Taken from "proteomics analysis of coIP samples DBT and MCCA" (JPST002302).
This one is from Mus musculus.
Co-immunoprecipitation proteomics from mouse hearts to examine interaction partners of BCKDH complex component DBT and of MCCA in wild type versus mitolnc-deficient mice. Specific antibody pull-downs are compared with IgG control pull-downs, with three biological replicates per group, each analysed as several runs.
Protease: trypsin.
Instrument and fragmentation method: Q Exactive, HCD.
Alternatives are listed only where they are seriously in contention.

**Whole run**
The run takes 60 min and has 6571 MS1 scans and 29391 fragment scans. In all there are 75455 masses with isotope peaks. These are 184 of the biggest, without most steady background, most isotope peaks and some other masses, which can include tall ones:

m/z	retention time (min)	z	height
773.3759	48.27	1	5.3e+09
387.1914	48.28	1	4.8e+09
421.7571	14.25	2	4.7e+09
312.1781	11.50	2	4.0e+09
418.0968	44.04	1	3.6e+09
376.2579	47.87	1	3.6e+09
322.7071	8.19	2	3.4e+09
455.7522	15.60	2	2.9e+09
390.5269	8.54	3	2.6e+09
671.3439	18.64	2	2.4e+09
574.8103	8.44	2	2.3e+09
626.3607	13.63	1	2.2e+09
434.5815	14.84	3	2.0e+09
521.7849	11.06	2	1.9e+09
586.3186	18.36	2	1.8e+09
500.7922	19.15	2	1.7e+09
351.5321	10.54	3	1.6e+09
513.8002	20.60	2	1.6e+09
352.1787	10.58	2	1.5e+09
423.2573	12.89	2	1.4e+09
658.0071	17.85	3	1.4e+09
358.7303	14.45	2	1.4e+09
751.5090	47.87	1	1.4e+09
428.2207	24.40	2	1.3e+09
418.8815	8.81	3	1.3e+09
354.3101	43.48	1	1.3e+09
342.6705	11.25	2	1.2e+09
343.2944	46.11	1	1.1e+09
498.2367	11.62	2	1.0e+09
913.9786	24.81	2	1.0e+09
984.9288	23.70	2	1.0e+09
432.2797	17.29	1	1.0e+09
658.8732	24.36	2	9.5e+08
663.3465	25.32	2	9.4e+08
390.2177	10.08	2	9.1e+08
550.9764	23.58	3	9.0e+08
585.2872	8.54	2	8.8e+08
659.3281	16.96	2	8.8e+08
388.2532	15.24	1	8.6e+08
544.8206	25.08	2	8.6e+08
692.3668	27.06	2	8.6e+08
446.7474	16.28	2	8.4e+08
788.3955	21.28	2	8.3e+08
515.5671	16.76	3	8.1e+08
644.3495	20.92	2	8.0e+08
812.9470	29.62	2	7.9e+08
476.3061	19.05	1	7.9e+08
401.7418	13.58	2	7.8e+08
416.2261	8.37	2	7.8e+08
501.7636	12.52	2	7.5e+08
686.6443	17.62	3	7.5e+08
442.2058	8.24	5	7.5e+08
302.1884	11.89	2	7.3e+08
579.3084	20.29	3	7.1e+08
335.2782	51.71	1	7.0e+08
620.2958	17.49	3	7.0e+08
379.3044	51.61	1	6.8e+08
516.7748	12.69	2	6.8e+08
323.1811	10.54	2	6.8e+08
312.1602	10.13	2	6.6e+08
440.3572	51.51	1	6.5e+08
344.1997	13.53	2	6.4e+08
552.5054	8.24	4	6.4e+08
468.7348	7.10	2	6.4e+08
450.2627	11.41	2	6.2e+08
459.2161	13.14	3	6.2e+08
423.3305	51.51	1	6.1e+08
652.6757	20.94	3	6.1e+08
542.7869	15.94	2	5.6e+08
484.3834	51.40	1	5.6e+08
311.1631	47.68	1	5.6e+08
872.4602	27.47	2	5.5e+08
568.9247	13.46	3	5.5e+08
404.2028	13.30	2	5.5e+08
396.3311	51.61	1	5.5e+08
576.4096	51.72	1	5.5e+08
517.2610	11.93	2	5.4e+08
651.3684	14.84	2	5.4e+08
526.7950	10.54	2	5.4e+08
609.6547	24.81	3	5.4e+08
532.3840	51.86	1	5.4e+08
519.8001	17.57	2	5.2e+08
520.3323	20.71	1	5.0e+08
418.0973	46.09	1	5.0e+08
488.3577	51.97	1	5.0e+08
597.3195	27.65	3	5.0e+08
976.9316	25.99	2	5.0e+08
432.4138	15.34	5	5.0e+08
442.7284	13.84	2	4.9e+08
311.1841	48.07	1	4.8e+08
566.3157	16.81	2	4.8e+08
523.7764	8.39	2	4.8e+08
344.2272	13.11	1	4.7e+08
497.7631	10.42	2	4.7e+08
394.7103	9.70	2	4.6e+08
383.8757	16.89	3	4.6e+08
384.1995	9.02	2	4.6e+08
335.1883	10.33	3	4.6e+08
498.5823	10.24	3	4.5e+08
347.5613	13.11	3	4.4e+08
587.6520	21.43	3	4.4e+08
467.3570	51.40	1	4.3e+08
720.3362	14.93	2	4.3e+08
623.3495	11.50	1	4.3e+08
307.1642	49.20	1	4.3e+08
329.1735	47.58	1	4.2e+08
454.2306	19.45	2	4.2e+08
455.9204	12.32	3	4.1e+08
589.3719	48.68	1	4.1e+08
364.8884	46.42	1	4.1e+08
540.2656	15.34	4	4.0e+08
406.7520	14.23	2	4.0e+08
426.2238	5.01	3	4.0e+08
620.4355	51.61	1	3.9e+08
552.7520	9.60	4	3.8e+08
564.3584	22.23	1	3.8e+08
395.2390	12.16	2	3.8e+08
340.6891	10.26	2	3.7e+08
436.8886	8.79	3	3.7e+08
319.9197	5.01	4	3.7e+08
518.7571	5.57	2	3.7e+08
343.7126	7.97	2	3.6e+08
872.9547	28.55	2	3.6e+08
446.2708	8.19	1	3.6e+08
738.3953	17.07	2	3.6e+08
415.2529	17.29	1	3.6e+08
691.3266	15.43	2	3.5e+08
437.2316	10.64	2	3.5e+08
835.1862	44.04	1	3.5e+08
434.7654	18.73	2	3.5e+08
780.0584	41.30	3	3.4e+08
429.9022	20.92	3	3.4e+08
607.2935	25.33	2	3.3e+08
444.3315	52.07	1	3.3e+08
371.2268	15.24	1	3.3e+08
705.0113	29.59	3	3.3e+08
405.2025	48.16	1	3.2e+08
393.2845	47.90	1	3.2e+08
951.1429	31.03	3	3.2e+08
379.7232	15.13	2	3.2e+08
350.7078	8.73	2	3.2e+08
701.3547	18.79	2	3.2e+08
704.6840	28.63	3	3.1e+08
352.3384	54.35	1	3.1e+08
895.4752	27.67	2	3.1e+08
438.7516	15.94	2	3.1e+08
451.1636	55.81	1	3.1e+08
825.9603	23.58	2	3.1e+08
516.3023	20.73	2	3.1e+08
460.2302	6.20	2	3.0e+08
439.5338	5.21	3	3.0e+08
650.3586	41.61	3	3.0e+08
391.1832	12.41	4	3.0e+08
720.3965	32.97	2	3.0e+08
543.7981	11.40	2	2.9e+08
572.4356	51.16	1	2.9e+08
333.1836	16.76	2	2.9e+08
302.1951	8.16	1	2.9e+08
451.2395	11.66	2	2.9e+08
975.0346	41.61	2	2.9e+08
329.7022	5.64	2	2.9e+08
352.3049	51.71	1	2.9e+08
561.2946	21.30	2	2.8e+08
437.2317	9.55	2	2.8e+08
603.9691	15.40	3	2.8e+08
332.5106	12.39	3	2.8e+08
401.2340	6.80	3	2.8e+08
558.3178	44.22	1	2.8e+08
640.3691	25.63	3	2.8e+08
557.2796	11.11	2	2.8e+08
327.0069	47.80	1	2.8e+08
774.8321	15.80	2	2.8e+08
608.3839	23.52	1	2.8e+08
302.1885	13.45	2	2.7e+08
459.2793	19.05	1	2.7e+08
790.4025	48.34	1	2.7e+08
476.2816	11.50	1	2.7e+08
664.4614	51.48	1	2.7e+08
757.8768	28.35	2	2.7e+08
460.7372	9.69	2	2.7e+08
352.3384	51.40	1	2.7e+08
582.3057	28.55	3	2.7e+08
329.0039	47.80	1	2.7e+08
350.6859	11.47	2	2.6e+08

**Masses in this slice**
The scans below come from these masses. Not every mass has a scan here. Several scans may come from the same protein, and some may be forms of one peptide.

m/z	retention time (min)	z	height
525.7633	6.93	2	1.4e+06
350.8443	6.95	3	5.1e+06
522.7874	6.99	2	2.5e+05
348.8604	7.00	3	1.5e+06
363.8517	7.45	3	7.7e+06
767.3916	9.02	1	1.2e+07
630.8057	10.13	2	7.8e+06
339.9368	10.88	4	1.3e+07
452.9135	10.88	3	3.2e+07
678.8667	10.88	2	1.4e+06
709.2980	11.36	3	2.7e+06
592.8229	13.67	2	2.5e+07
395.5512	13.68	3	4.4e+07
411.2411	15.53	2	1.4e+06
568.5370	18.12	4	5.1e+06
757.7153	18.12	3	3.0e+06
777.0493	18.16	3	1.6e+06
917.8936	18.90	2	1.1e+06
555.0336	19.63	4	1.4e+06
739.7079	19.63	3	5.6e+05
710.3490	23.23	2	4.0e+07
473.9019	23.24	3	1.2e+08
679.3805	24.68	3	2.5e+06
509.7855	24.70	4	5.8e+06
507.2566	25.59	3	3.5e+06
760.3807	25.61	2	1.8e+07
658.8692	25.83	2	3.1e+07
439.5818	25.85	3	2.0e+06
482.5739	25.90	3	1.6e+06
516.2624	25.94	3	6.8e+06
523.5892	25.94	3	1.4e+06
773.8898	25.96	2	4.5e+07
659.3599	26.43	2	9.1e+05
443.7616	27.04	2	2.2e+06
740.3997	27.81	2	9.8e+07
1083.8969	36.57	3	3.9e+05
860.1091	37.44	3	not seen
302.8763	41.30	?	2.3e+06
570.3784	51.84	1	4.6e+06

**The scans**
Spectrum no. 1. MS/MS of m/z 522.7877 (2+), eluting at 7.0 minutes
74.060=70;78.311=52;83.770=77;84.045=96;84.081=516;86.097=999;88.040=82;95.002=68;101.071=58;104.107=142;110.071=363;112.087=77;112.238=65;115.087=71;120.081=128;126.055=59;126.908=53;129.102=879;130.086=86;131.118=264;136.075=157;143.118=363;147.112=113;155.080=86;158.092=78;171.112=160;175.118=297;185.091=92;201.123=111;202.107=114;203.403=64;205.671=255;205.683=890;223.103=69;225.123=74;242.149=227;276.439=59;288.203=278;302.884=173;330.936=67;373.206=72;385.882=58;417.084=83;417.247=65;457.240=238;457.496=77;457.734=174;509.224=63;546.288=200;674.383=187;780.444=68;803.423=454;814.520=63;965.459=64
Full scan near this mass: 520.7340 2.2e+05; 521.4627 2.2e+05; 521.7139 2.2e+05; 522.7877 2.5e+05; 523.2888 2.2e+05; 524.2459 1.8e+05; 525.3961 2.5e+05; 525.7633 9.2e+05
Assignments:
mz,ion
175.12,y1
288.20,y2
417.25,y3
546.29,y4
674.38,y5
803.42,y6
242.15,b2
158.09,y1-NH3
457.24,y7-H2O^2
457.73,y7-NH3^2
225.12,b2-NH3
84.05,immonium E-H2O
84.08,immonium K-NH3
86.10,immonium L/I
101.07,immonium Q
112.09,immonium R-NH3
Peptide candidates: {"LQEKEELR": "99%"}
Protein: Lamin-B1 (Lmnb1, P14733) (or a close relative)

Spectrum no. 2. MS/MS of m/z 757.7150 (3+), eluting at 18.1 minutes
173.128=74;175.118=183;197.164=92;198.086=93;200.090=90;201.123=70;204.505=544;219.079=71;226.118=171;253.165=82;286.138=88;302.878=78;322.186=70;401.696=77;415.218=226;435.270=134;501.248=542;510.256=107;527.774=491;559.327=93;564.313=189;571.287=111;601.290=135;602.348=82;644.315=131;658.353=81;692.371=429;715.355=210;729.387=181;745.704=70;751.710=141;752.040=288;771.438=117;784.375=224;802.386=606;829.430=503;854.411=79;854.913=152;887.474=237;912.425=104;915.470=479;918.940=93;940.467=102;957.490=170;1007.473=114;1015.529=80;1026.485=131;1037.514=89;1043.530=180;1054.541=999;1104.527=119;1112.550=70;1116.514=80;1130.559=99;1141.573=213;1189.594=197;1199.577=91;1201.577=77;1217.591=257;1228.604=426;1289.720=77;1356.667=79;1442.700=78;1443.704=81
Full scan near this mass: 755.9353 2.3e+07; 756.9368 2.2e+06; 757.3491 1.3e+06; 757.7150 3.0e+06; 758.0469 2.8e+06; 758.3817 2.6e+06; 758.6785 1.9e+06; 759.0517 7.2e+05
Assignments:
mz,ion
175.12,y1
322.19,y2
435.27,y3
564.31,y4
692.37,y5
829.43,y6
415.22,y6^2
957.49,y7
1054.54,y8
527.77,y8^2
1141.57,y9
571.29,y9^2
1228.60,y10
1356.67,y11
644.32,b5
715.36,b6
802.39,b7
401.70,b7^2
915.47,b8
1043.53,b9
1130.56,b10
1217.59,b11
1442.70,b13
854.41,b15^2
918.94,b16^2
940.47,y7-NH3
1037.51,y8-NH3
253.17,b2-NH3
784.38,b7-H2O
1112.55,b10-H2O
1199.58,b11-H2O
887.47,a8
1015.53,a9
1189.59,a11
751.71,parent-H2O^3
752.04,parent-NH3^3
173.13,int. SL-CO
201.12,int. SL
226.12,int. PQ
854.91,b15^2 M+1
1443.70,b13 M+1
Peptide candidates: {"IRENMASLQSSPQHQELFR": "99%"}
Protein: Very long-chain specific acyl-CoA dehydrogenase, mitochondrial (Acadvl, P50544)

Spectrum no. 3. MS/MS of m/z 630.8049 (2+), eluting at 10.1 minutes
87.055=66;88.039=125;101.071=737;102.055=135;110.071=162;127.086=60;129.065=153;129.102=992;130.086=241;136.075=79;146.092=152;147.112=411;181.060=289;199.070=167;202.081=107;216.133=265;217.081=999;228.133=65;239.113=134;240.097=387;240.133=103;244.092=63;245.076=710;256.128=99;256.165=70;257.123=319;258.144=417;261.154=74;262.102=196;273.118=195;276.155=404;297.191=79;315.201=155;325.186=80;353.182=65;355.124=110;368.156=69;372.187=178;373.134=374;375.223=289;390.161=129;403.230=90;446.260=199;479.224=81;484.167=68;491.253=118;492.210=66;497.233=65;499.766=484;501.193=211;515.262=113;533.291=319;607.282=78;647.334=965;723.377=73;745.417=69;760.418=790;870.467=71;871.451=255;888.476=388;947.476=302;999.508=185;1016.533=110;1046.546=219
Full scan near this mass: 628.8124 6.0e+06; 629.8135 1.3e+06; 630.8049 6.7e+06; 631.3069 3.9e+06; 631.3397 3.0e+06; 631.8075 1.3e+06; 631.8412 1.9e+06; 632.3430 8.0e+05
Assignments:
mz,ion
147.11,y1
276.16,y2
375.22,y3
446.26,y4
533.29,y5
647.33,y6
760.42,y7
888.48,y8
1016.53,y9
245.08,b2
373.13,b3
501.19,b4
129.10,y1-H2O
130.09,y1-NH3
258.14,y2-H2O
870.47,y8-H2O
871.45,y8-NH3
999.51,y9-NH3
499.77,y9-H2O^2
355.12,b3-H2O
484.17,b4-NH3
88.04,a1
217.08,a2
202.08,int. NS
228.13,int. IN
257.12,int. QQ
273.12,int. NSA
372.19,int. NSAV
87.06,immonium N
101.07,immonium Q
102.06,immonium E
Peptide candidates: {"DEQQINSAVEK": "99%"}
Protein: Hydroxysteroid dehydrogenase-like protein 2 (Hsdl2, Q2TPA8)

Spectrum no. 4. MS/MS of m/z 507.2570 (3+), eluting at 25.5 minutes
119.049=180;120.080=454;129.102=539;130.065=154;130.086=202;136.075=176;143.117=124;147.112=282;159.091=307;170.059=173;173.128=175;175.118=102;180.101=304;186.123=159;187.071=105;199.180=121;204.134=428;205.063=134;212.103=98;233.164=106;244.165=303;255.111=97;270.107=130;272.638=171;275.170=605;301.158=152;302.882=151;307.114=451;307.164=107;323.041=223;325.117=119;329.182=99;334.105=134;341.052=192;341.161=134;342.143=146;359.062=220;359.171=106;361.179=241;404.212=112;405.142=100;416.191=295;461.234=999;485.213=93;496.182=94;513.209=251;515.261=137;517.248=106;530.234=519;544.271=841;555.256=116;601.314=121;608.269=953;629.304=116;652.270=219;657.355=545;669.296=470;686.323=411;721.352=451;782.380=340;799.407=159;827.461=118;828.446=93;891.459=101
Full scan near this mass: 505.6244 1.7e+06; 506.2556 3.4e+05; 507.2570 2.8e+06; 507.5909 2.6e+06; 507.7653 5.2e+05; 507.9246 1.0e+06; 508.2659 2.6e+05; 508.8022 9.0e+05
Assignments:
mz,ion
147.11,y1
204.13,y2
275.17,y3
404.21,y4
461.23,y5
608.27,y6
721.35,y7
361.18,y7^2
891.46,y9
212.10,b2
359.17,b3
416.19,b4
530.23,b5
629.30,b6
686.32,b7
799.41,b8
129.10,y1-H2O
130.09,y1-NH3
186.12,y2-H2O
657.36,y7-CH4SO
329.18,y7-CH4SO^2
827.46,y9-CH4SO
544.27,y11-NH3^2
341.16,b3-H2O
342.14,b3-NH3
513.21,b5-NH3
669.30,b7-NH3
782.38,b8-NH3
187.07,int. GE
205.06,int. M[Oxidation]G
334.11,int. M[Oxidation]GE
405.14,int. M[Oxidation]GEA
515.26,int. PFGNV
120.08,immonium F
Peptide candidates: {"NPFGNVGLLM[Oxidation]GEAGK": "99%"}
Protein: Very long-chain specific acyl-CoA dehydrogenase, mitochondrial (Acadvl, P50544)

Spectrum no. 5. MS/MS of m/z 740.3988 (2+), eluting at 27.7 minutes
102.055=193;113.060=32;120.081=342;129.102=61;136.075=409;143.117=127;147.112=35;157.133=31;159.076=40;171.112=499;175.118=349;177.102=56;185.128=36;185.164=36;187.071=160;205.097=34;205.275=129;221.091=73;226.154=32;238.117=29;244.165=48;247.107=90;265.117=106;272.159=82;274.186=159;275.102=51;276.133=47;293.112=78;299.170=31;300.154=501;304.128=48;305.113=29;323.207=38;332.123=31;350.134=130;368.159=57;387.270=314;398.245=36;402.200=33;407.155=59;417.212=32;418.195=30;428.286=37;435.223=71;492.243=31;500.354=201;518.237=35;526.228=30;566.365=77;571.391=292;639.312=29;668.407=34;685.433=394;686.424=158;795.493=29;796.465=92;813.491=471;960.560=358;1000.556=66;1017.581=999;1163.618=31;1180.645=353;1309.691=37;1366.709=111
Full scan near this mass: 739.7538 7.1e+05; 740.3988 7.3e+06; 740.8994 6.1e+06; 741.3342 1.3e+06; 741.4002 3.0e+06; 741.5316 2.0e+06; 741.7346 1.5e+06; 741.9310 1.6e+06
Assignments:
mz,ion
175.12,y1
274.19,y2
387.27,y3
500.35,y4
571.39,y5
685.43,y6
813.49,y7
960.56,y8
1017.58,y9
1180.65,y10
1309.69,y11
1366.71,y12
171.11,b2
300.15,b3
668.41,y6-NH3
796.47,y7-NH3
1000.56,y9-NH3
1163.62,y10-NH3
143.12,a2
272.16,a3
157.13,int. AI-CO
159.08,int. GE-CO
177.10,int. GF-CO
185.13,int. AI
187.07,int. GE
205.10,int. GF
221.09,int. YG
265.12,int. EY-CO
275.10,int. EY-H2O
276.13,int. FQ
293.11,int. EY
299.17,int. NAI
332.12,int. GEY-H2O
350.13,int. GEY
368.16,int. YGF
407.16,int. GEYG
102.06,immonium E
120.08,immonium F
136.08,immonium Y
Peptide candidates: {"LGEYGFQNAILVR": "50%", "LGEYGFQNALIVR": "50%"}
Protein: Albumin (ALB, P02769, Bos taurus), a common contaminant

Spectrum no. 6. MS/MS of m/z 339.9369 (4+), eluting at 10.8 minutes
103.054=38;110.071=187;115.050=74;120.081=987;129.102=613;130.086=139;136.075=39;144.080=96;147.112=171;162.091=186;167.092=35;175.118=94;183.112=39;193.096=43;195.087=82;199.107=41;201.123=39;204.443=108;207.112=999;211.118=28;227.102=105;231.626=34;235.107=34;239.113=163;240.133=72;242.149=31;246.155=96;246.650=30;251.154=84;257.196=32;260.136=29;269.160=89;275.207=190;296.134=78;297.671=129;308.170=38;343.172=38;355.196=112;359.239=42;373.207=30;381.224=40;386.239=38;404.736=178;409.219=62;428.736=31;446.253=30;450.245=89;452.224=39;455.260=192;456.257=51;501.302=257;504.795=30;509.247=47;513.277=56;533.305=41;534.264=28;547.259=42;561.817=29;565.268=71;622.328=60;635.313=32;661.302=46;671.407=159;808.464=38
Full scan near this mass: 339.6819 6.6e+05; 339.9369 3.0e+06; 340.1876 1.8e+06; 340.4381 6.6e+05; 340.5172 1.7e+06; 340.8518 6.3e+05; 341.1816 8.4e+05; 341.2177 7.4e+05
Assignments:
mz,ion
147.11,y1
275.21,y2
501.30,y4
251.15,y4^2
671.41,y6
808.46,y7
404.74,y7^2
455.26,y8^2
504.80,y9^2
533.31,y10^2
561.82,y11^2
235.11,b2
129.10,y1-H2O
130.09,y1-NH3
257.20,y2-H2O
386.24,y3-H2O
242.15,y4-H2O^2
446.25,y8-H2O^2
207.11,a2
115.05,int. GG
167.09,int. HG-CO
183.11,int. VT-H2O
195.09,int. HG
199.11,int. PE-CO
201.12,int. VT
211.12,int. TH-CO
227.10,int. PE
239.11,int. TH
296.13,int. THG
308.17,int. HGL
355.20,int. PEK
409.22,int. THGL
110.07,immonium H
120.08,immonium F
Peptide candidates: {"SFGGVTHGLPEKK": "99%"}
Protein: Very long-chain specific acyl-CoA dehydrogenase, mitochondrial (Acadvl, P50544)

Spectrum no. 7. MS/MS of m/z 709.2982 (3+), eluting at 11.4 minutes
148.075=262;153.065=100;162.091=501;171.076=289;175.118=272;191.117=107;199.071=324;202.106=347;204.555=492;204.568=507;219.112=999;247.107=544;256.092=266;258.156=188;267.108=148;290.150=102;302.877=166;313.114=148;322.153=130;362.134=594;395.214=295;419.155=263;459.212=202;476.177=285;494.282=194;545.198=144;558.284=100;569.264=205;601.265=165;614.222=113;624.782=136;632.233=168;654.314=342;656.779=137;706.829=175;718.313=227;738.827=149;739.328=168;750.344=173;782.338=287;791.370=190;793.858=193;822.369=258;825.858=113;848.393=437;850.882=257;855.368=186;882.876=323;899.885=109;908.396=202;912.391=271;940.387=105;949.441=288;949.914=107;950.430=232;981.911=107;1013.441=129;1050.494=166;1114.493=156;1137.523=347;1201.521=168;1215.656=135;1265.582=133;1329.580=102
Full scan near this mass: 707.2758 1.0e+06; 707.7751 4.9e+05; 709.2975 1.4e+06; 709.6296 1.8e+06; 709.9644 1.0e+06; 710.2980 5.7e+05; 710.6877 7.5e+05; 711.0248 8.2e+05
Assignments:
mz,ion
175.12,y1
322.15,y2
459.21,y3
558.28,y4
718.31,y5
855.37,y6
912.39,y7
1013.44,y8
1114.49,y9
1201.52,y10
601.27,y10^2
1329.58,y11
738.83,y12^2
782.34,y13^2
825.86,y14^2
882.88,y16^2
940.39,y17^2
247.11,b2
362.13,b3
419.16,b4
476.18,b5
258.16,y2-CH4SO
153.07,y2-NH3^2
395.21,y3-CH4SO
494.28,y4-CH4SO
654.31,y5-CH4SO
791.37,y6-CH4SO
848.39,y7-CH4SO
949.44,y8-CH4SO
1050.49,y9-CH4SO
1137.52,y10-CH4SO
569.26,y10-CH4SO^2
1265.58,y11-CH4SO
656.78,y11-NH3^2
706.83,y12-CH4SO^2
750.34,y13-CH4SO^2
793.86,y14-CH4SO^2
850.88,y16-CH4SO^2
908.40,y17-CH4SO^2
545.20,b6-H2O
632.23,b7-H2O
162.09,a1
219.11,a2
739.33,y12^2 M+1
Peptide candidates: {"[Delta:H(2)C(2)]-YGDGGSSFQSTTGHC[Carbamidomethyl]VHM[Oxidation]R": "80%"}
Protein: Heterogeneous nuclear ribonucleoprotein H2 (Hnrnph2, P70333), if the peptide is right

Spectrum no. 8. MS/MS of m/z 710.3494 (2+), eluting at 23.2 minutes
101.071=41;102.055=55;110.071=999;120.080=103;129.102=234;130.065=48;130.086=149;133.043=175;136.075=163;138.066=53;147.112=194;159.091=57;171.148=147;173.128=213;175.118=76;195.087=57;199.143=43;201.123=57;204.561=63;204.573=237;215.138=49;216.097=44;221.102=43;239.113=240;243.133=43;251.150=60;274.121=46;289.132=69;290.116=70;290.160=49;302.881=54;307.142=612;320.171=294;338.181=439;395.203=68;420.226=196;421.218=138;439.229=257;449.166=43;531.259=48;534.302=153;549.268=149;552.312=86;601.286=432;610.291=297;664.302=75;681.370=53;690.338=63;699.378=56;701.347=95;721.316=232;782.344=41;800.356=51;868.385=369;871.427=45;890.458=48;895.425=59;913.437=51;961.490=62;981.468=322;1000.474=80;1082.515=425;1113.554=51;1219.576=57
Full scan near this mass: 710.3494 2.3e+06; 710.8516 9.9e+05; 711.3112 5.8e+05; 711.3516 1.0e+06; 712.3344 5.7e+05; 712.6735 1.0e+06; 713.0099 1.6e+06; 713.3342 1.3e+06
Assignments:
mz,ion
147.11,y1
307.14,y2
420.23,y3
549.27,y4
721.32,y6
868.39,y7
981.47,y8
1082.52,y9
1219.58,y10
610.29,y10^2
201.12,b2
338.18,b3
439.23,b4
552.31,b5
699.38,b6
871.43,b8
1000.47,b9
1113.55,b10
129.10,y1-H2O
130.09,y1-NH3
289.13,y2-H2O
290.12,y2-NH3
531.26,y4-H2O
601.29,y10-H2O^2
320.17,b3-H2O
421.22,b4-H2O
534.30,b5-H2O
681.37,b6-H2O
173.13,a2
701.35,parent-H2O^2
215.14,int. TL
221.10,int. HT-H2O
239.11,int. HT
243.13,int. EL
251.15,int. LH
274.12,int. LC[Carbamidomethyl]
449.17,int. FGDE
102.06,immonium E
110.07,immonium H
120.08,immonium F
133.04,immonium C(cam)
Peptide candidates: {"SLHTLFGDELC[Carbamidomethyl]K": "99%"}
Protein: Albumin (ALB, P02769, Bos taurus), a common contaminant

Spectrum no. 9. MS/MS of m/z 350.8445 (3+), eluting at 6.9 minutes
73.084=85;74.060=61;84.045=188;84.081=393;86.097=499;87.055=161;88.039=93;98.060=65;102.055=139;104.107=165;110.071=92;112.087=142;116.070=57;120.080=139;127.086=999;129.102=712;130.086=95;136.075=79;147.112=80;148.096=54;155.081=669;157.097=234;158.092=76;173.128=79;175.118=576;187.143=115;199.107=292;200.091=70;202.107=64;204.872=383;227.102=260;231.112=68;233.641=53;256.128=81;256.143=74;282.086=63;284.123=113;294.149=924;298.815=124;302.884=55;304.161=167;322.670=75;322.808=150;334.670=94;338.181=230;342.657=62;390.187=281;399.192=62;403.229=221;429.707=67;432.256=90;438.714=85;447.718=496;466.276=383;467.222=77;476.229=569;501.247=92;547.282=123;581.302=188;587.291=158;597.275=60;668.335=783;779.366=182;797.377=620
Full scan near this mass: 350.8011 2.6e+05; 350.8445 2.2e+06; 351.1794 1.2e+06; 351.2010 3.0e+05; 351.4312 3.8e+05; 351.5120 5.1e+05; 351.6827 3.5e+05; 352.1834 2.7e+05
Assignments:
mz,ion
175.12,y1
338.18,y2
466.28,y3
233.64,y3^2
581.30,y4
668.34,y5
334.67,y5^2
797.38,y6
399.19,y6^2
447.72,y7^2
298.82,y7^3
476.23,y8^2
157.10,b2
158.09,y1-NH3
779.37,y6-H2O
390.19,y6-H2O^2
467.22,y8-H2O^2
129.10,a2
127.09,int. GP-CO
155.08,int. GP
199.11,int. PE-CO
227.10,int. PE
284.12,int. GPE
84.05,immonium E-H2O
84.08,immonium K-NH3
88.04,immonium D
102.06,immonium E
112.09,immonium R-NH3
136.08,immonium Y
Peptide candidates: {"VGPESDKYR": "99%"}
Protein: Fibrinogen gamma chain (Fgg, Q8VCM7)

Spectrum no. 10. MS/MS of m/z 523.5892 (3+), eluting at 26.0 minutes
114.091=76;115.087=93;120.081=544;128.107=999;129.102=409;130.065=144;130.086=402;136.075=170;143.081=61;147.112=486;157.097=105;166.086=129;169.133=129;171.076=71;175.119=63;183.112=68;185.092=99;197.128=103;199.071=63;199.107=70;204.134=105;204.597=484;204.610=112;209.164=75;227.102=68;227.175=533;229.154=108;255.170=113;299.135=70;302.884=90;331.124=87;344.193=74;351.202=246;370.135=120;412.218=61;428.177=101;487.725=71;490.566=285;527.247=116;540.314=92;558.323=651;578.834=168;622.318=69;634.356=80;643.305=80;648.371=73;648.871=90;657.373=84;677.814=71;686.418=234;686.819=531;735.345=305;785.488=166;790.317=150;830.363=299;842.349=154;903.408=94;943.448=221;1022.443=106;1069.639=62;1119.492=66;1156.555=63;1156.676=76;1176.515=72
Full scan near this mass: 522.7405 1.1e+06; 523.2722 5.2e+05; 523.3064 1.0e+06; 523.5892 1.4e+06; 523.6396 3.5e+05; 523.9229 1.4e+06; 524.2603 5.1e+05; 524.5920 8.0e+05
Assignments:
mz,ion
147.11,y1
351.20,y3
622.32,y6
830.36,y8
943.45,y9
1156.56,y11
643.31,y12^2
686.82,y13^2
735.35,y14^2
490.57,y14^3
197.13,b2
527.25,b5
129.10,y1-H2O
130.09,y1-NH3
677.81,y13-H2O^2
169.13,a2
331.12,int. SEN
428.18,int. PSEN
120.08,immonium F
Peptide candidates: {"VPSENVLGEVGDGFK plus a sodium ion in place of a proton (+21.982 Da), site not determined": "90%"}
Protein: Very long-chain specific acyl-CoA dehydrogenase, mitochondrial (Acadvl, P50544)

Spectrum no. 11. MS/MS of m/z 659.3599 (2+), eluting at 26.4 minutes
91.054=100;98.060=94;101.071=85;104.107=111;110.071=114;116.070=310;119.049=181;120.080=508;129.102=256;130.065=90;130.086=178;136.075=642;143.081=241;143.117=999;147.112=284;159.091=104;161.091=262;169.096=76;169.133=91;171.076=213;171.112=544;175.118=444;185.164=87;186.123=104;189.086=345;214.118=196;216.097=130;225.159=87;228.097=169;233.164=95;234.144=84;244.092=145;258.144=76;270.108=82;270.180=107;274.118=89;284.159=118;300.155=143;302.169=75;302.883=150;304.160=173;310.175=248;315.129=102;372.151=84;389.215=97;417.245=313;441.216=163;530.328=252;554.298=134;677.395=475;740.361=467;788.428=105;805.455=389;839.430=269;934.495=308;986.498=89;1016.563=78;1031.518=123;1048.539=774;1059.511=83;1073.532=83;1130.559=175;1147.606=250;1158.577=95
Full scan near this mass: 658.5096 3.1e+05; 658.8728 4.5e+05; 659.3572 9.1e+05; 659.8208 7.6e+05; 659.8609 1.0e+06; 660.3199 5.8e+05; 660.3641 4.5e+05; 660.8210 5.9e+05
Assignments:
mz,ion
175.12,y1
304.16,y2
417.25,y3
530.33,y4
677.40,y5
805.46,y6
934.50,y7
1048.54,y8
1147.61,y9
171.11,b2
270.18,b3
788.43,y6-NH3
1031.52,y8-NH3
143.12,a2
186.12,int. VN-CO
214.12,int. VN
216.10,int. NE-CO
244.09,int. NE
372.15,int. NEQ
389.22,int. QFL
101.07,immonium Q
120.08,immonium F
Peptide candidates: {"GIVNEQFLLQ[Deamidated]R": "99%"}
Protein: Very long-chain specific acyl-CoA dehydrogenase, mitochondrial (Acadvl, P50544)

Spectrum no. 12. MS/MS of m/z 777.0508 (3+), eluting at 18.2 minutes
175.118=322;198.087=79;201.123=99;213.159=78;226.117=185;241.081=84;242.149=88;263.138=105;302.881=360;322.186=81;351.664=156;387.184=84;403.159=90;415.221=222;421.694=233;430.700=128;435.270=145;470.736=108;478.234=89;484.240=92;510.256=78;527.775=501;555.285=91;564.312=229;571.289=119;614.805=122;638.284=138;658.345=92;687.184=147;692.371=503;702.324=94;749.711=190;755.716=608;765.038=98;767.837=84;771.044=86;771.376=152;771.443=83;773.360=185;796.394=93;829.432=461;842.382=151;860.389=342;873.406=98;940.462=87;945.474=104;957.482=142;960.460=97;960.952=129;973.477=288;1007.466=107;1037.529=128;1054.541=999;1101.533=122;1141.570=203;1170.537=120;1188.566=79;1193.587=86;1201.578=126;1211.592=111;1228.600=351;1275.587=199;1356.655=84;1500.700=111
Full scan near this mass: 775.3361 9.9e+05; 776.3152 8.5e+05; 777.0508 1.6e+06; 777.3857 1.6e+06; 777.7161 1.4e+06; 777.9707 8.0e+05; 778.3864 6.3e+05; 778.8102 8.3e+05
Against scan 2, the neutral mass is about 58.01 Da heavier. Recurring here: that scan's y6^2, y7, y8, y8^2, y9, y9^2, y10 and y11. Shifted by that mass, divided by the ion's charge: scan 2's b5 to 702.32, b6 to 773.36, b7 to 860.39, b7^2 to 430.70, b8 to 973.48.
Assignments:
mz,ion
175.12,y1
322.19,y2
435.27,y3
564.31,y4
692.37,y5
829.43,y6
415.22,y6^2
957.48,y7
1054.54,y8
527.78,y8^2
1141.57,y9
571.29,y9^2
1228.60,y10
614.81,y10^2
1356.66,y11
555.29,b4
702.32,b5
351.66,b5^2
773.36,b6
387.18,b6^2
860.39,b7
430.70,b7^2
973.48,b8
1101.53,b9
1188.57,b10
1275.59,b11
1500.70,b13
940.46,y7-NH3
470.74,y7-NH3^2
1211.59,y10-NH3
796.39,b7-CH4SO
842.38,b7-H2O
421.69,b7-H2O^2
478.23,b8-H2O^2
1037.53,b9-CH4SO
945.47,a8
755.72,parent-CH4SO^3
771.04,parent-H2O^3
771.38,parent-NH3^3
201.12,int. SL
226.12,int. PQ
242.15,int. LQ
Peptide candidates: {"[Acetyl]-IRENM[Oxidation]ASLQSSPQHQELFR": "85%"}
Protein: Very long-chain specific acyl-CoA dehydrogenase, mitochondrial (Acadvl, P50544)

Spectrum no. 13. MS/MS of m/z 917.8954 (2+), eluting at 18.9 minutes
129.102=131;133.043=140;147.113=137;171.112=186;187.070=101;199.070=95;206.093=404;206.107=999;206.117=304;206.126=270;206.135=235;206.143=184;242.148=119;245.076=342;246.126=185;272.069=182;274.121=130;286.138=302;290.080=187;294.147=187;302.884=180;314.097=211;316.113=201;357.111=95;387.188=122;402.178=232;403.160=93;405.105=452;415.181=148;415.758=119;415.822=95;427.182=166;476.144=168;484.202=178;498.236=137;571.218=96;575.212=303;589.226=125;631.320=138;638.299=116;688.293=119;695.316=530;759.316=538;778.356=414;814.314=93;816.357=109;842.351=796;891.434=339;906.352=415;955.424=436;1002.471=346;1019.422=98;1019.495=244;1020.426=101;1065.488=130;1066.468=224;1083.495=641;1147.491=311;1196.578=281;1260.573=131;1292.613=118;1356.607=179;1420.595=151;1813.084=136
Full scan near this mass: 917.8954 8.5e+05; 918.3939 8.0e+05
Assignments:
mz,ion
147.11,y1
294.15,y2
498.24,y4
906.35,y8
1147.49,y10
1260.57,y11
1420.60,y12
171.11,b2
286.14,b3
415.18,b4
575.21,b5
688.29,b6
816.36,b7
129.10,y1-H2O
842.35,y8-CH4SO
1083.50,y10-CH4SO
1196.58,y11-CH4SO
1356.61,y12-CH4SO
387.19,a4
133.04,immonium C(cam)
Peptide candidates: {"VADEC[Carbamidomethyl]IQIM[Dioxidation]GGMGFM[Oxidation]K": "45%", "VADEC[Carbamidomethyl]IQIMGGM[Dioxidation]GFM[Oxidation]K": "40%"}
Protein: Very long-chain specific acyl-CoA dehydrogenase, mitochondrial (Acadvl, P50544)

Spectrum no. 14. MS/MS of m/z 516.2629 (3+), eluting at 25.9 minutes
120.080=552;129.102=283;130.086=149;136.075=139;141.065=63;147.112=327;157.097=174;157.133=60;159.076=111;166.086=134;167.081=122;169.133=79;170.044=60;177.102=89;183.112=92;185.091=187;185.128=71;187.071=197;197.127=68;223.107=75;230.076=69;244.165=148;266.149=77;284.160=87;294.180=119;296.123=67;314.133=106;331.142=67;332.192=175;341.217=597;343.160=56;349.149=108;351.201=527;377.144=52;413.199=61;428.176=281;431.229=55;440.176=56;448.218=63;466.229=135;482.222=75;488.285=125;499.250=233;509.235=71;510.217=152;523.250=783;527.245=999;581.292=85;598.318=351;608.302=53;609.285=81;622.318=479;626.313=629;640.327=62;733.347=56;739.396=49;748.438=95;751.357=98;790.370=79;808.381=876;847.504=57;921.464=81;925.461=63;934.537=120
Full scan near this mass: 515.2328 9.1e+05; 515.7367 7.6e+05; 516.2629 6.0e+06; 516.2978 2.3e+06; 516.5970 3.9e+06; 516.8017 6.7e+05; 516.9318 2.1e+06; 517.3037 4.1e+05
Compared with scan 10, the neutral mass is about 21.98 Da lighter. Recurring here: that scan's b2, b5, y1, y3 and y6. Moved by the same mass: that scan's y8 to 808.38, y9 to 921.46.
Assignments:
mz,ion
147.11,y1
294.18,y2
351.20,y3
466.23,y4
523.25,y5
622.32,y6
751.36,y7
808.38,y8
921.46,y9
197.13,b2
284.16,b3
413.20,b4
527.25,b5
626.31,b6
739.40,b7
925.46,b9
129.10,y1-H2O
130.09,y1-NH3
448.22,y4-H2O
733.35,y7-H2O
790.37,y8-H2O
266.15,b3-H2O
509.24,b5-H2O
510.22,b5-NH3
608.30,b6-H2O
609.29,b6-NH3
169.13,a2
499.25,a5
598.32,a6
157.10,int. VG
159.08,int. GE-CO
167.08,int. PS-H2O
185.09,int. PS
187.07,int. GE
230.08,int. GDG
296.12,int. PSE-H2O
314.13,int. PSE
343.16,int. ENV
377.14,int. GDGF
428.18,int. PSEN
640.33,int. PSENVL
120.08,immonium F
Peptide candidates: {"VPSENVLGEVGDGFK": "99%"}
Protein: Very long-chain specific acyl-CoA dehydrogenase, mitochondrial (Acadvl, P50544)

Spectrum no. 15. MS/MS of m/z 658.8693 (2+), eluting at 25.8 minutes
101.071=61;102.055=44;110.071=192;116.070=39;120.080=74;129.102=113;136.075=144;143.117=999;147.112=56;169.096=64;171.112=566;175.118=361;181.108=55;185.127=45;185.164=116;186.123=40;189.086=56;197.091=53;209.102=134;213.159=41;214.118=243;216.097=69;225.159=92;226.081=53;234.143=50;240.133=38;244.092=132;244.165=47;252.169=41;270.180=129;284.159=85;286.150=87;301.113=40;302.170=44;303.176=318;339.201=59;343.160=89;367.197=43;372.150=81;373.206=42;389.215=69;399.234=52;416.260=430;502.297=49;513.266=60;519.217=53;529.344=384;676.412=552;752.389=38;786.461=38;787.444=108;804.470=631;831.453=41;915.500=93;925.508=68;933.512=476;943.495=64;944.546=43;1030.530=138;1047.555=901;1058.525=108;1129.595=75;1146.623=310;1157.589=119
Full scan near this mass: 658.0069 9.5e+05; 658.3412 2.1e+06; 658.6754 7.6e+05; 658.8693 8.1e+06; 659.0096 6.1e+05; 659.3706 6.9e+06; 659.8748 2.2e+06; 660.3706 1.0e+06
Against scan 11, this peptide measures about 0.98 Da lighter. Shared peaks include scan 11's b2, b3 and y1. Moved by the same mass: scan 11's y2 to 303.18, y3 to 416.26, y4 to 529.34, y5 to 676.41, y6 to 804.47.
Assignments:
mz,ion
175.12,y1
303.18,y2
416.26,y3
529.34,y4
676.41,y5
804.47,y6
933.51,y7
1047.56,y8
1146.62,y9
171.11,b2
270.18,b3
513.27,b5
286.15,y2-NH3
399.23,y3-NH3
787.44,y6-NH3
915.50,y7-H2O
1030.53,y8-NH3
1129.60,y9-NH3
252.17,b3-H2O
367.20,b4-NH3
143.12,a2
185.16,int. IV-CO
186.12,int. VN-CO
213.16,int. IV
214.12,int. VN
216.10,int. NE-CO
226.08,int. NE-H2O
244.09,int. NE
343.16,int. VNE
372.15,int. NEQ
389.22,int. QFL
502.30,int. QFLL
519.22,int. NEQF
101.07,immonium Q
102.06,immonium E
120.08,immonium F
Peptide candidates: {"GIVNEQFLLQR": "99%"}
Protein: Very long-chain specific acyl-CoA dehydrogenase, mitochondrial (Acadvl, P50544)

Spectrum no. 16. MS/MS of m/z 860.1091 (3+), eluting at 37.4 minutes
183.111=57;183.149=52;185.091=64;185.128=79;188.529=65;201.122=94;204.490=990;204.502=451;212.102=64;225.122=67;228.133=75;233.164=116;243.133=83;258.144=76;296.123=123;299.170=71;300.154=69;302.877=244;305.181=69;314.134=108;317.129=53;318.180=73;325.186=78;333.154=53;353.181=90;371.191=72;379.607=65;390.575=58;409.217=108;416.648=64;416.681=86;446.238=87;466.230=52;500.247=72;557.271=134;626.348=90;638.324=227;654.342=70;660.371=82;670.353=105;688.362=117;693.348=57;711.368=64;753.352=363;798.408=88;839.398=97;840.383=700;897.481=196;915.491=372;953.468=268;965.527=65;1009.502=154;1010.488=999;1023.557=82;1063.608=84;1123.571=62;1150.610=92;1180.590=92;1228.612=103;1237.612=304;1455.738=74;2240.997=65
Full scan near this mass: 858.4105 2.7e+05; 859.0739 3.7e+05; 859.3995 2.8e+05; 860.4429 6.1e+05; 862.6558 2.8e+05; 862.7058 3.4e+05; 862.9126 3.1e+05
Assignments:
mz,ion
409.22,y3
638.32,y5
753.35,y6
840.38,y7
953.47,y8
1010.49,y9
1123.57,y10
1180.59,y11
1237.61,y12
243.13,b2
300.15,b3
371.19,b4
688.36,b7
915.49,b9
1228.61,b12
1455.74,b15
225.12,b2-H2O
353.18,b4-H2O
500.25,b5-H2O
557.27,b6-H2O
670.35,b7-H2O
798.41,b8-H2O
897.48,b9-H2O
660.37,a7
183.11,int. LS-H2O
185.09,int. PS
201.12,int. LS
228.13,int. QV
258.14,int. GLS
296.12,int. PSE-H2O
299.17,int. GLQ
314.13,int. PSE
318.18,int. FGL
325.19,int. QVP
333.15,int. GAFG
446.24,int. FGLQ
Peptide candidates: {"ELGAFGLQVPSELGGLGLSN[Deamidated]TQYAR": "98%"}
Protein: Very long-chain specific acyl-CoA dehydrogenase, mitochondrial (Acadvl, P50544)

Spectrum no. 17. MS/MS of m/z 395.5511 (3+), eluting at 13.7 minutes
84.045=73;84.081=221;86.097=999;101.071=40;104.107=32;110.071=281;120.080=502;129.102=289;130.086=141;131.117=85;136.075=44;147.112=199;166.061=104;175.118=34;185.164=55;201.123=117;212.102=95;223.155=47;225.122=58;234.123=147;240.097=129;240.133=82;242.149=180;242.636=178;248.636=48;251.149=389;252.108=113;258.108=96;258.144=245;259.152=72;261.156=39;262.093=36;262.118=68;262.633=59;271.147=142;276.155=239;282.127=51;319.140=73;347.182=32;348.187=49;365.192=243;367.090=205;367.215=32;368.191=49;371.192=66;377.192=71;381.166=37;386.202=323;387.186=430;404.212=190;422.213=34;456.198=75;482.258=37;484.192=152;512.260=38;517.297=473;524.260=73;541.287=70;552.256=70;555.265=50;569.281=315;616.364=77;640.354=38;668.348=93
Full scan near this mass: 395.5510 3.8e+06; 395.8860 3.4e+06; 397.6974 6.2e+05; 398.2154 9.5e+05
Assignments:
mz,ion
147.11,y1
276.16,y2
404.21,y3
517.30,y4
259.15,y4^2
616.36,y5
251.15,b2
365.19,b3
512.26,b4
569.28,b5
668.35,b6
129.10,y1-H2O
130.09,y1-NH3
258.14,y2-H2O
386.20,y3-H2O
387.19,y3-NH3
347.18,b3-H2O
552.26,b5-NH3
223.16,a2
541.29,a5
640.35,a6
234.12,int. NF-CO
240.10,int. QE-H2O
242.15,int. IQ
252.11,int. HN
258.11,int. QE
262.12,int. NF
319.14,int. NFG
371.19,int. IQE
456.20,int. HNFG
84.05,immonium E-H2O
84.08,immonium K-NH3
86.10,immonium L/I
101.07,immonium Q
110.07,immonium H
120.08,immonium F
Peptide candidates: {"IHNFGVIQEK": "99%"}
Protein: Very long-chain specific acyl-CoA dehydrogenase, mitochondrial (Acadvl, P50544)

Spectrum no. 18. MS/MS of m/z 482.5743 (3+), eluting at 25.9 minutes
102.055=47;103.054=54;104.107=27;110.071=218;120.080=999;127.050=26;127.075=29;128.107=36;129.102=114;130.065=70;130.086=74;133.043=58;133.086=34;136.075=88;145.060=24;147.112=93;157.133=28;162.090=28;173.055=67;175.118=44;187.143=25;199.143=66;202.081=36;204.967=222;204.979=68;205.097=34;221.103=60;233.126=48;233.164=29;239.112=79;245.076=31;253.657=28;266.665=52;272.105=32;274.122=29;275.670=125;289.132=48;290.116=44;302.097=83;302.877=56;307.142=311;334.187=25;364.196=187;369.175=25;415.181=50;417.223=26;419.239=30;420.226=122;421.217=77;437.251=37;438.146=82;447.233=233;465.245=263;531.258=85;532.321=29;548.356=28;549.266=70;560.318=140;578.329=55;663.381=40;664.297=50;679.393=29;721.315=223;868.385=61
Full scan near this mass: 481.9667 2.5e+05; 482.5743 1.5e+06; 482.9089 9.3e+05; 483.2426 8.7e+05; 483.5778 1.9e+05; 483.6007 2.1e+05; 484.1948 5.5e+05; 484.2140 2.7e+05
Relative to scan 8, this peptide measures about 26.02 Da heavier. Recurring here: that scan's y1, y2, y3, y4, y6 and y7. Shifted by that mass: that scan's b3 to 364.20, b4 to 465.25, b5 to 578.33.
Assignments:
mz,ion
147.11,y1
307.14,y2
420.23,y3
549.27,y4
664.30,y5
721.32,y6
868.39,y7
364.20,b3
465.25,b4
233.13,b4^2
578.33,b5
129.10,y1-H2O
130.09,y1-NH3
289.13,y2-H2O
290.12,y2-NH3
531.26,y4-H2O
447.23,b4-H2O
560.32,b5-H2O
199.14,a2
437.25,a4
145.06,int. GD-CO
173.06,int. GD
205.10,int. FG
221.10,int. HT-H2O
239.11,int. HT
245.08,int. DE
274.12,int. LC[Carbamidomethyl]
302.10,int. GDE
415.18,int. GDEL
102.06,immonium E
110.07,immonium H
120.08,immonium F
133.04,immonium C(cam)
Peptide candidates: {"[Delta:H(2)C(2)]-SLHTLFGDELC[Carbamidomethyl]K": "90%"}
Protein: Albumin (ALB, P02769, Bos taurus), a common contaminant

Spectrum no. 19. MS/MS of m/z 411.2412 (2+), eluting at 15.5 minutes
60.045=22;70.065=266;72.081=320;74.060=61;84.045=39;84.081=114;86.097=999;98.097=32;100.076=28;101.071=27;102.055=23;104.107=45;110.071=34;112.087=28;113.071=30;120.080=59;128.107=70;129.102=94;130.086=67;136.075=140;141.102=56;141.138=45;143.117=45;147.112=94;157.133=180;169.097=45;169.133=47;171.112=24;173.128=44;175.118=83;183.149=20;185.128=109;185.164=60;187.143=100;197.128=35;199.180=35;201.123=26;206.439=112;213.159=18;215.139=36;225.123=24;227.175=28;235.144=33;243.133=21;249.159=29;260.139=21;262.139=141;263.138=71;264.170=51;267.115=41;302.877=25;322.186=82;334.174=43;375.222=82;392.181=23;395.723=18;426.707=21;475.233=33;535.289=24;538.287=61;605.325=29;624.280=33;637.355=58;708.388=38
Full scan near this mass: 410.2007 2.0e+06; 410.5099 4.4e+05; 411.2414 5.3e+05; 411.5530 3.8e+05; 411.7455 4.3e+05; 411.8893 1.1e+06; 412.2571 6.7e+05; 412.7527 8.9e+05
Assignments:
mz,ion
147.11,y1
262.14,y2
375.22,y3
538.29,y4
637.36,y5
708.39,y6
185.13,b2
129.10,y1-H2O
130.09,y1-NH3
157.13,a2
143.12,int. AV-CO
171.11,int. AV
235.14,int. VY-CO
263.14,int. VY
334.17,int. AVY
392.18,int. YID
72.08,immonium V
84.08,immonium K-NH3
86.10,immonium L/I
136.08,immonium Y
Peptide candidates: {"LAVYIDK": "90%"}
Protein: Lamin-B1 (Lmnb1, P14733)

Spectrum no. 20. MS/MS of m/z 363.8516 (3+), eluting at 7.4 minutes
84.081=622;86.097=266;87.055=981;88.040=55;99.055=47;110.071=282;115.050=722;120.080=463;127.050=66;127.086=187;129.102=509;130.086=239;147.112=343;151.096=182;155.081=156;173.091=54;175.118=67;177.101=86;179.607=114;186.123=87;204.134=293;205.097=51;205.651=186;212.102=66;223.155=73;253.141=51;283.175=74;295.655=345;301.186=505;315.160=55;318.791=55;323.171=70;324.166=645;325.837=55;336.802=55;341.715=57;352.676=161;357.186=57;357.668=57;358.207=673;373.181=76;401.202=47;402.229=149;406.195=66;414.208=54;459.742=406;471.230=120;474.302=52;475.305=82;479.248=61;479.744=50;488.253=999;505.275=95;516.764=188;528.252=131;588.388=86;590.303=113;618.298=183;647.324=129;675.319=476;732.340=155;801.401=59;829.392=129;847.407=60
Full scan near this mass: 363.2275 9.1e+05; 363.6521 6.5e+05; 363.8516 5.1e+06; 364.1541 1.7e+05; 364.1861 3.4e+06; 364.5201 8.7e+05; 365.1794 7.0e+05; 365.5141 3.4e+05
Assignments:
mz,ion
175.12,y1
505.28,y5
253.14,y5^2
516.76,y11^2
414.21,b4
471.23,b5
528.25,b6
488.25,y5-NH3
406.20,b10-NH3^2
Peptide candidates: {"GAERGGGSGVSR": "80%"}
Protein: ATPase beta-chain homolog (Hox-2.7, Q4PJ05), if the peptide is right

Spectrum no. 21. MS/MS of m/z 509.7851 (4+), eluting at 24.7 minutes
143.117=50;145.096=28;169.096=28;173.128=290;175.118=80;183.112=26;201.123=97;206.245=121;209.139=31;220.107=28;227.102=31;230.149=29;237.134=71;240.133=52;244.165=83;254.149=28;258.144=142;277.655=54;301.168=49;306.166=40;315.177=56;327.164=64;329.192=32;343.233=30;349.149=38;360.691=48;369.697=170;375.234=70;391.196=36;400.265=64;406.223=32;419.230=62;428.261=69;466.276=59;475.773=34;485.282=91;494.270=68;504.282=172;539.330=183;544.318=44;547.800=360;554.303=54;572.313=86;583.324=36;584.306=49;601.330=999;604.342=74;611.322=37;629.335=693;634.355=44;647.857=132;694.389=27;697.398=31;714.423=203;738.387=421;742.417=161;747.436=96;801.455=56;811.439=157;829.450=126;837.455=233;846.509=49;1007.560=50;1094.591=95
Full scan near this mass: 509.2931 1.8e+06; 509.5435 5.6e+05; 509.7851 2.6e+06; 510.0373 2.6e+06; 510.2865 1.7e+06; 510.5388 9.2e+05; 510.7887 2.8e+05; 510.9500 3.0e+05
Assignments:
mz,ion
175.12,y1
375.23,y3
601.33,y5
301.17,y5^2
738.39,y6
369.70,y6^2
837.46,y7
419.23,y7^2
475.77,y8^2
1007.56,y9
1094.59,y10
547.80,y10^2
604.34,y11^2
647.86,y12^2
315.18,b3
428.26,b4
485.28,b5
572.31,b6
629.34,b7
742.42,b8
829.45,b9
583.32,y5-H2O
584.31,y5-NH3
360.69,y6-H2O^2
554.30,b6-H2O
277.66,b6-H2O^2
611.32,b7-H2O
306.17,b7-H2O^2
811.44,b9-H2O
406.22,b9-H2O^2
400.27,a4
544.32,a6
714.42,a8
801.46,a9
173.13,int. LS-CO
183.11,int. LS-H2O
201.12,int. LS
209.14,int. VH-CO
227.10,int. PE
237.13,int. VH
240.13,int. IGS-H2O
258.14,int. IGS
Peptide candidates: {"RTGIGSGLSLSGIVHPELSR": "99%"}
Protein: Very long-chain specific acyl-CoA dehydrogenase, mitochondrial (Acadvl, P50544)

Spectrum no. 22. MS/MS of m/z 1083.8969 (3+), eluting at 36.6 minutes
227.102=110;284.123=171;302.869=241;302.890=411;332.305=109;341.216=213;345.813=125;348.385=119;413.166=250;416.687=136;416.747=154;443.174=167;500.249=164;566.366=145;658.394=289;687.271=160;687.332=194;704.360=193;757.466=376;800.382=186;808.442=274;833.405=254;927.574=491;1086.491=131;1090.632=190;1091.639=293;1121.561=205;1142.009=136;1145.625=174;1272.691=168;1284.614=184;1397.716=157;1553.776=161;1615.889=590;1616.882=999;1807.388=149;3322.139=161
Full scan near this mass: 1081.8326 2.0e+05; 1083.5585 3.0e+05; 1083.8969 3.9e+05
Assignments: nothing assigned
Peptide candidates: not identified
Several fragments fit a peptide of similar m/z: KM[Oxidation]DVTIEPSEEPLFPADELYGIVGANLKR [z=3] - b6 704.36, y7 757.47, b7 833.41, y9 927.57, y10 1090.63, y15 1615.89

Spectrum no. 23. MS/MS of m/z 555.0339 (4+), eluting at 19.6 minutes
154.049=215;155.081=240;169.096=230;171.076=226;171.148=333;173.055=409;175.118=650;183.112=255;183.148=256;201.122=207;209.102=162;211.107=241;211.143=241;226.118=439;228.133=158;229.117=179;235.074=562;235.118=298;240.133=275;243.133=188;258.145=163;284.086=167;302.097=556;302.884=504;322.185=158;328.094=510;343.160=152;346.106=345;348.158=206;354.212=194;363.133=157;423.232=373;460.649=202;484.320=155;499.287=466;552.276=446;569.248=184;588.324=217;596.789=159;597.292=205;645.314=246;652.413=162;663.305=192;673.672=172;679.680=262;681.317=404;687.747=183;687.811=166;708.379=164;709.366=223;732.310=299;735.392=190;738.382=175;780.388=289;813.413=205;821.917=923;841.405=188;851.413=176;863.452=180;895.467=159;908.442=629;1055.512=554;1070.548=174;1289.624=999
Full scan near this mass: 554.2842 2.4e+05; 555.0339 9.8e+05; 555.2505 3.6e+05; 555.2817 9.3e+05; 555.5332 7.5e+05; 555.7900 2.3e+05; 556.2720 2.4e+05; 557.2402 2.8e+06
Assignments:
mz,ion
175.12,y1
322.19,y2
423.23,y3
552.28,y4
681.32,y5
780.39,y6
908.44,y8
1055.51,y9
596.79,y10^2
1289.62,y11
645.31,y11^2
709.37,y12^2
821.92,y14^2
228.13,b2
663.31,y5-H2O
211.11,b2-NH3
348.16,int. SM[Oxidation]L
354.21,int. PQK
363.13,int. QSM[Oxidation]
588.32,int. PQKPH
735.39,int. PQKPHF
597.29,y10^2 M+1
Peptide candidates: {"VQSM[Oxidation]LPQKPHFGAVEETFR": "99%"}
Protein: Hydroxysteroid dehydrogenase-like protein 2 (Hsdl2, Q2TPA8)

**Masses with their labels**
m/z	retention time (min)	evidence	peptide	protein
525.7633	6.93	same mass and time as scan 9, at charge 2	VGPESDKYR	Fgg
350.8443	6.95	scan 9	VGPESDKYR	Fgg
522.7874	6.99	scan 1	LQEKEELR	Lmnb1 (or a close relative)
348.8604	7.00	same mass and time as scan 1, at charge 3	LQEKEELR	Lmnb1 (or a close relative)
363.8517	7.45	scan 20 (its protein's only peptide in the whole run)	GAERGGGSGVSR (uncertain)	Hox-2.7, if the peptide is right (rests on one peptide)
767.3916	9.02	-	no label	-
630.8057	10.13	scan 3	DEQQINSAVEK	Hsdl2
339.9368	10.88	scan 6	SFGGVTHGLPEKK	Acadvl
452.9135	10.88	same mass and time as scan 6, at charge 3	SFGGVTHGLPEKK	Acadvl
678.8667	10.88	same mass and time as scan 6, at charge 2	SFGGVTHGLPEKK	Acadvl
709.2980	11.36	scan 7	[Delta:H(2)C(2)]-YGDGGSSFQSTTGHC[Carbamidomethyl]VHM[Oxidation]R (uncertain)	Hnrnph2, if the peptide is right
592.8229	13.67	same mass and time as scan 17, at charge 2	IHNFGVIQEK	Acadvl
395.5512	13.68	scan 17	IHNFGVIQEK	Acadvl
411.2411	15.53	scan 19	LAVYIDK	Lmnb1
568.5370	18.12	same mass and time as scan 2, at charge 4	IRENMASLQSSPQHQELFR	Acadvl
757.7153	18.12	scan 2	IRENMASLQSSPQHQELFR	Acadvl
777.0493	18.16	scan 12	[Acetyl]-IRENM[Oxidation]ASLQSSPQHQELFR	Acadvl
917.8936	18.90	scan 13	VADEC[Carbamidomethyl]IQIM[Dioxidation]GGMGFM[Oxidation]K (site uncertain)	Acadvl
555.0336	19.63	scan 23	VQSM[Oxidation]LPQKPHFGAVEETFR	Hsdl2
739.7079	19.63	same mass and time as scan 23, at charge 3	VQSM[Oxidation]LPQKPHFGAVEETFR	Hsdl2
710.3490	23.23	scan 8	SLHTLFGDELC[Carbamidomethyl]K	ALB of Bos taurus, a contaminant
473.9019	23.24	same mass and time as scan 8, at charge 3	SLHTLFGDELC[Carbamidomethyl]K	ALB of Bos taurus, a contaminant
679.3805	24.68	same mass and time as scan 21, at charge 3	RTGIGSGLSLSGIVHPELSR	Acadvl
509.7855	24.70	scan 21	RTGIGSGLSLSGIVHPELSR	Acadvl
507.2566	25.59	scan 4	NPFGNVGLLM[Oxidation]GEAGK	Acadvl
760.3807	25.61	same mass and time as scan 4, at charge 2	NPFGNVGLLM[Oxidation]GEAGK	Acadvl
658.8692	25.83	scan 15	GIVNEQFLLQR	Acadvl
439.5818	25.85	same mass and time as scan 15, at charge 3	GIVNEQFLLQR	Acadvl
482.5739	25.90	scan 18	[Delta:H(2)C(2)]-SLHTLFGDELC[Carbamidomethyl]K	ALB of Bos taurus, a contaminant
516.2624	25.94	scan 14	VPSENVLGEVGDGFK	Acadvl
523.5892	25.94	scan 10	VPSENVLGEVGDGFK, carrying a sodium ion in place of a proton (+21.982 Da) at an undetermined site	Acadvl
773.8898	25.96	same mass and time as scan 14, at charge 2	VPSENVLGEVGDGFK	Acadvl
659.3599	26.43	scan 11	GIVNEQFLLQ[Deamidated]R	Acadvl
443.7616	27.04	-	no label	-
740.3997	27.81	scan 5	LGEYGFQNAILVR (I or L uncertain)	ALB of Bos taurus, a contaminant
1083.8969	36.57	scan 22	no label	-
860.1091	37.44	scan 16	ELGAFGLQVPSELGGLGLSN[Deamidated]TQYAR	Acadvl
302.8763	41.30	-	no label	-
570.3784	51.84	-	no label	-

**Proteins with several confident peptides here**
- Scans 1 and 19: 2 peptides of Lamin-B1 (Lmnb1, P14733). These scans cover residues 31-38 and 44-50 of its 588 residues. 1 of the peptides could also come from a close relative.
- Scans 2, 4, 6, 10, 11, 12, 13, 14, 15, 16, 17 and 21: 9 peptides of Very long-chain specific acyl-CoA dehydrogenase, mitochondrial (Acadvl, P50544). These scans cover residues 139-163, 288-300, 318-332, 374-383, 430-445, 494-508, 513-532, 558-568 and 615-633 of its 656 residues.
- Scans 3 and 23: 2 peptides of Hydroxysteroid dehydrogenase-like protein 2 (Hsdl2, Q2TPA8). These scans cover residues 77-87 and 369-387 of its 490 residues.
- Scans 5, 8 and 18: 2 peptides of Albumin (ALB, P02769, Bos taurus), a common contaminant. These scans cover residues 89-100 and 421-433 of its 607 residues.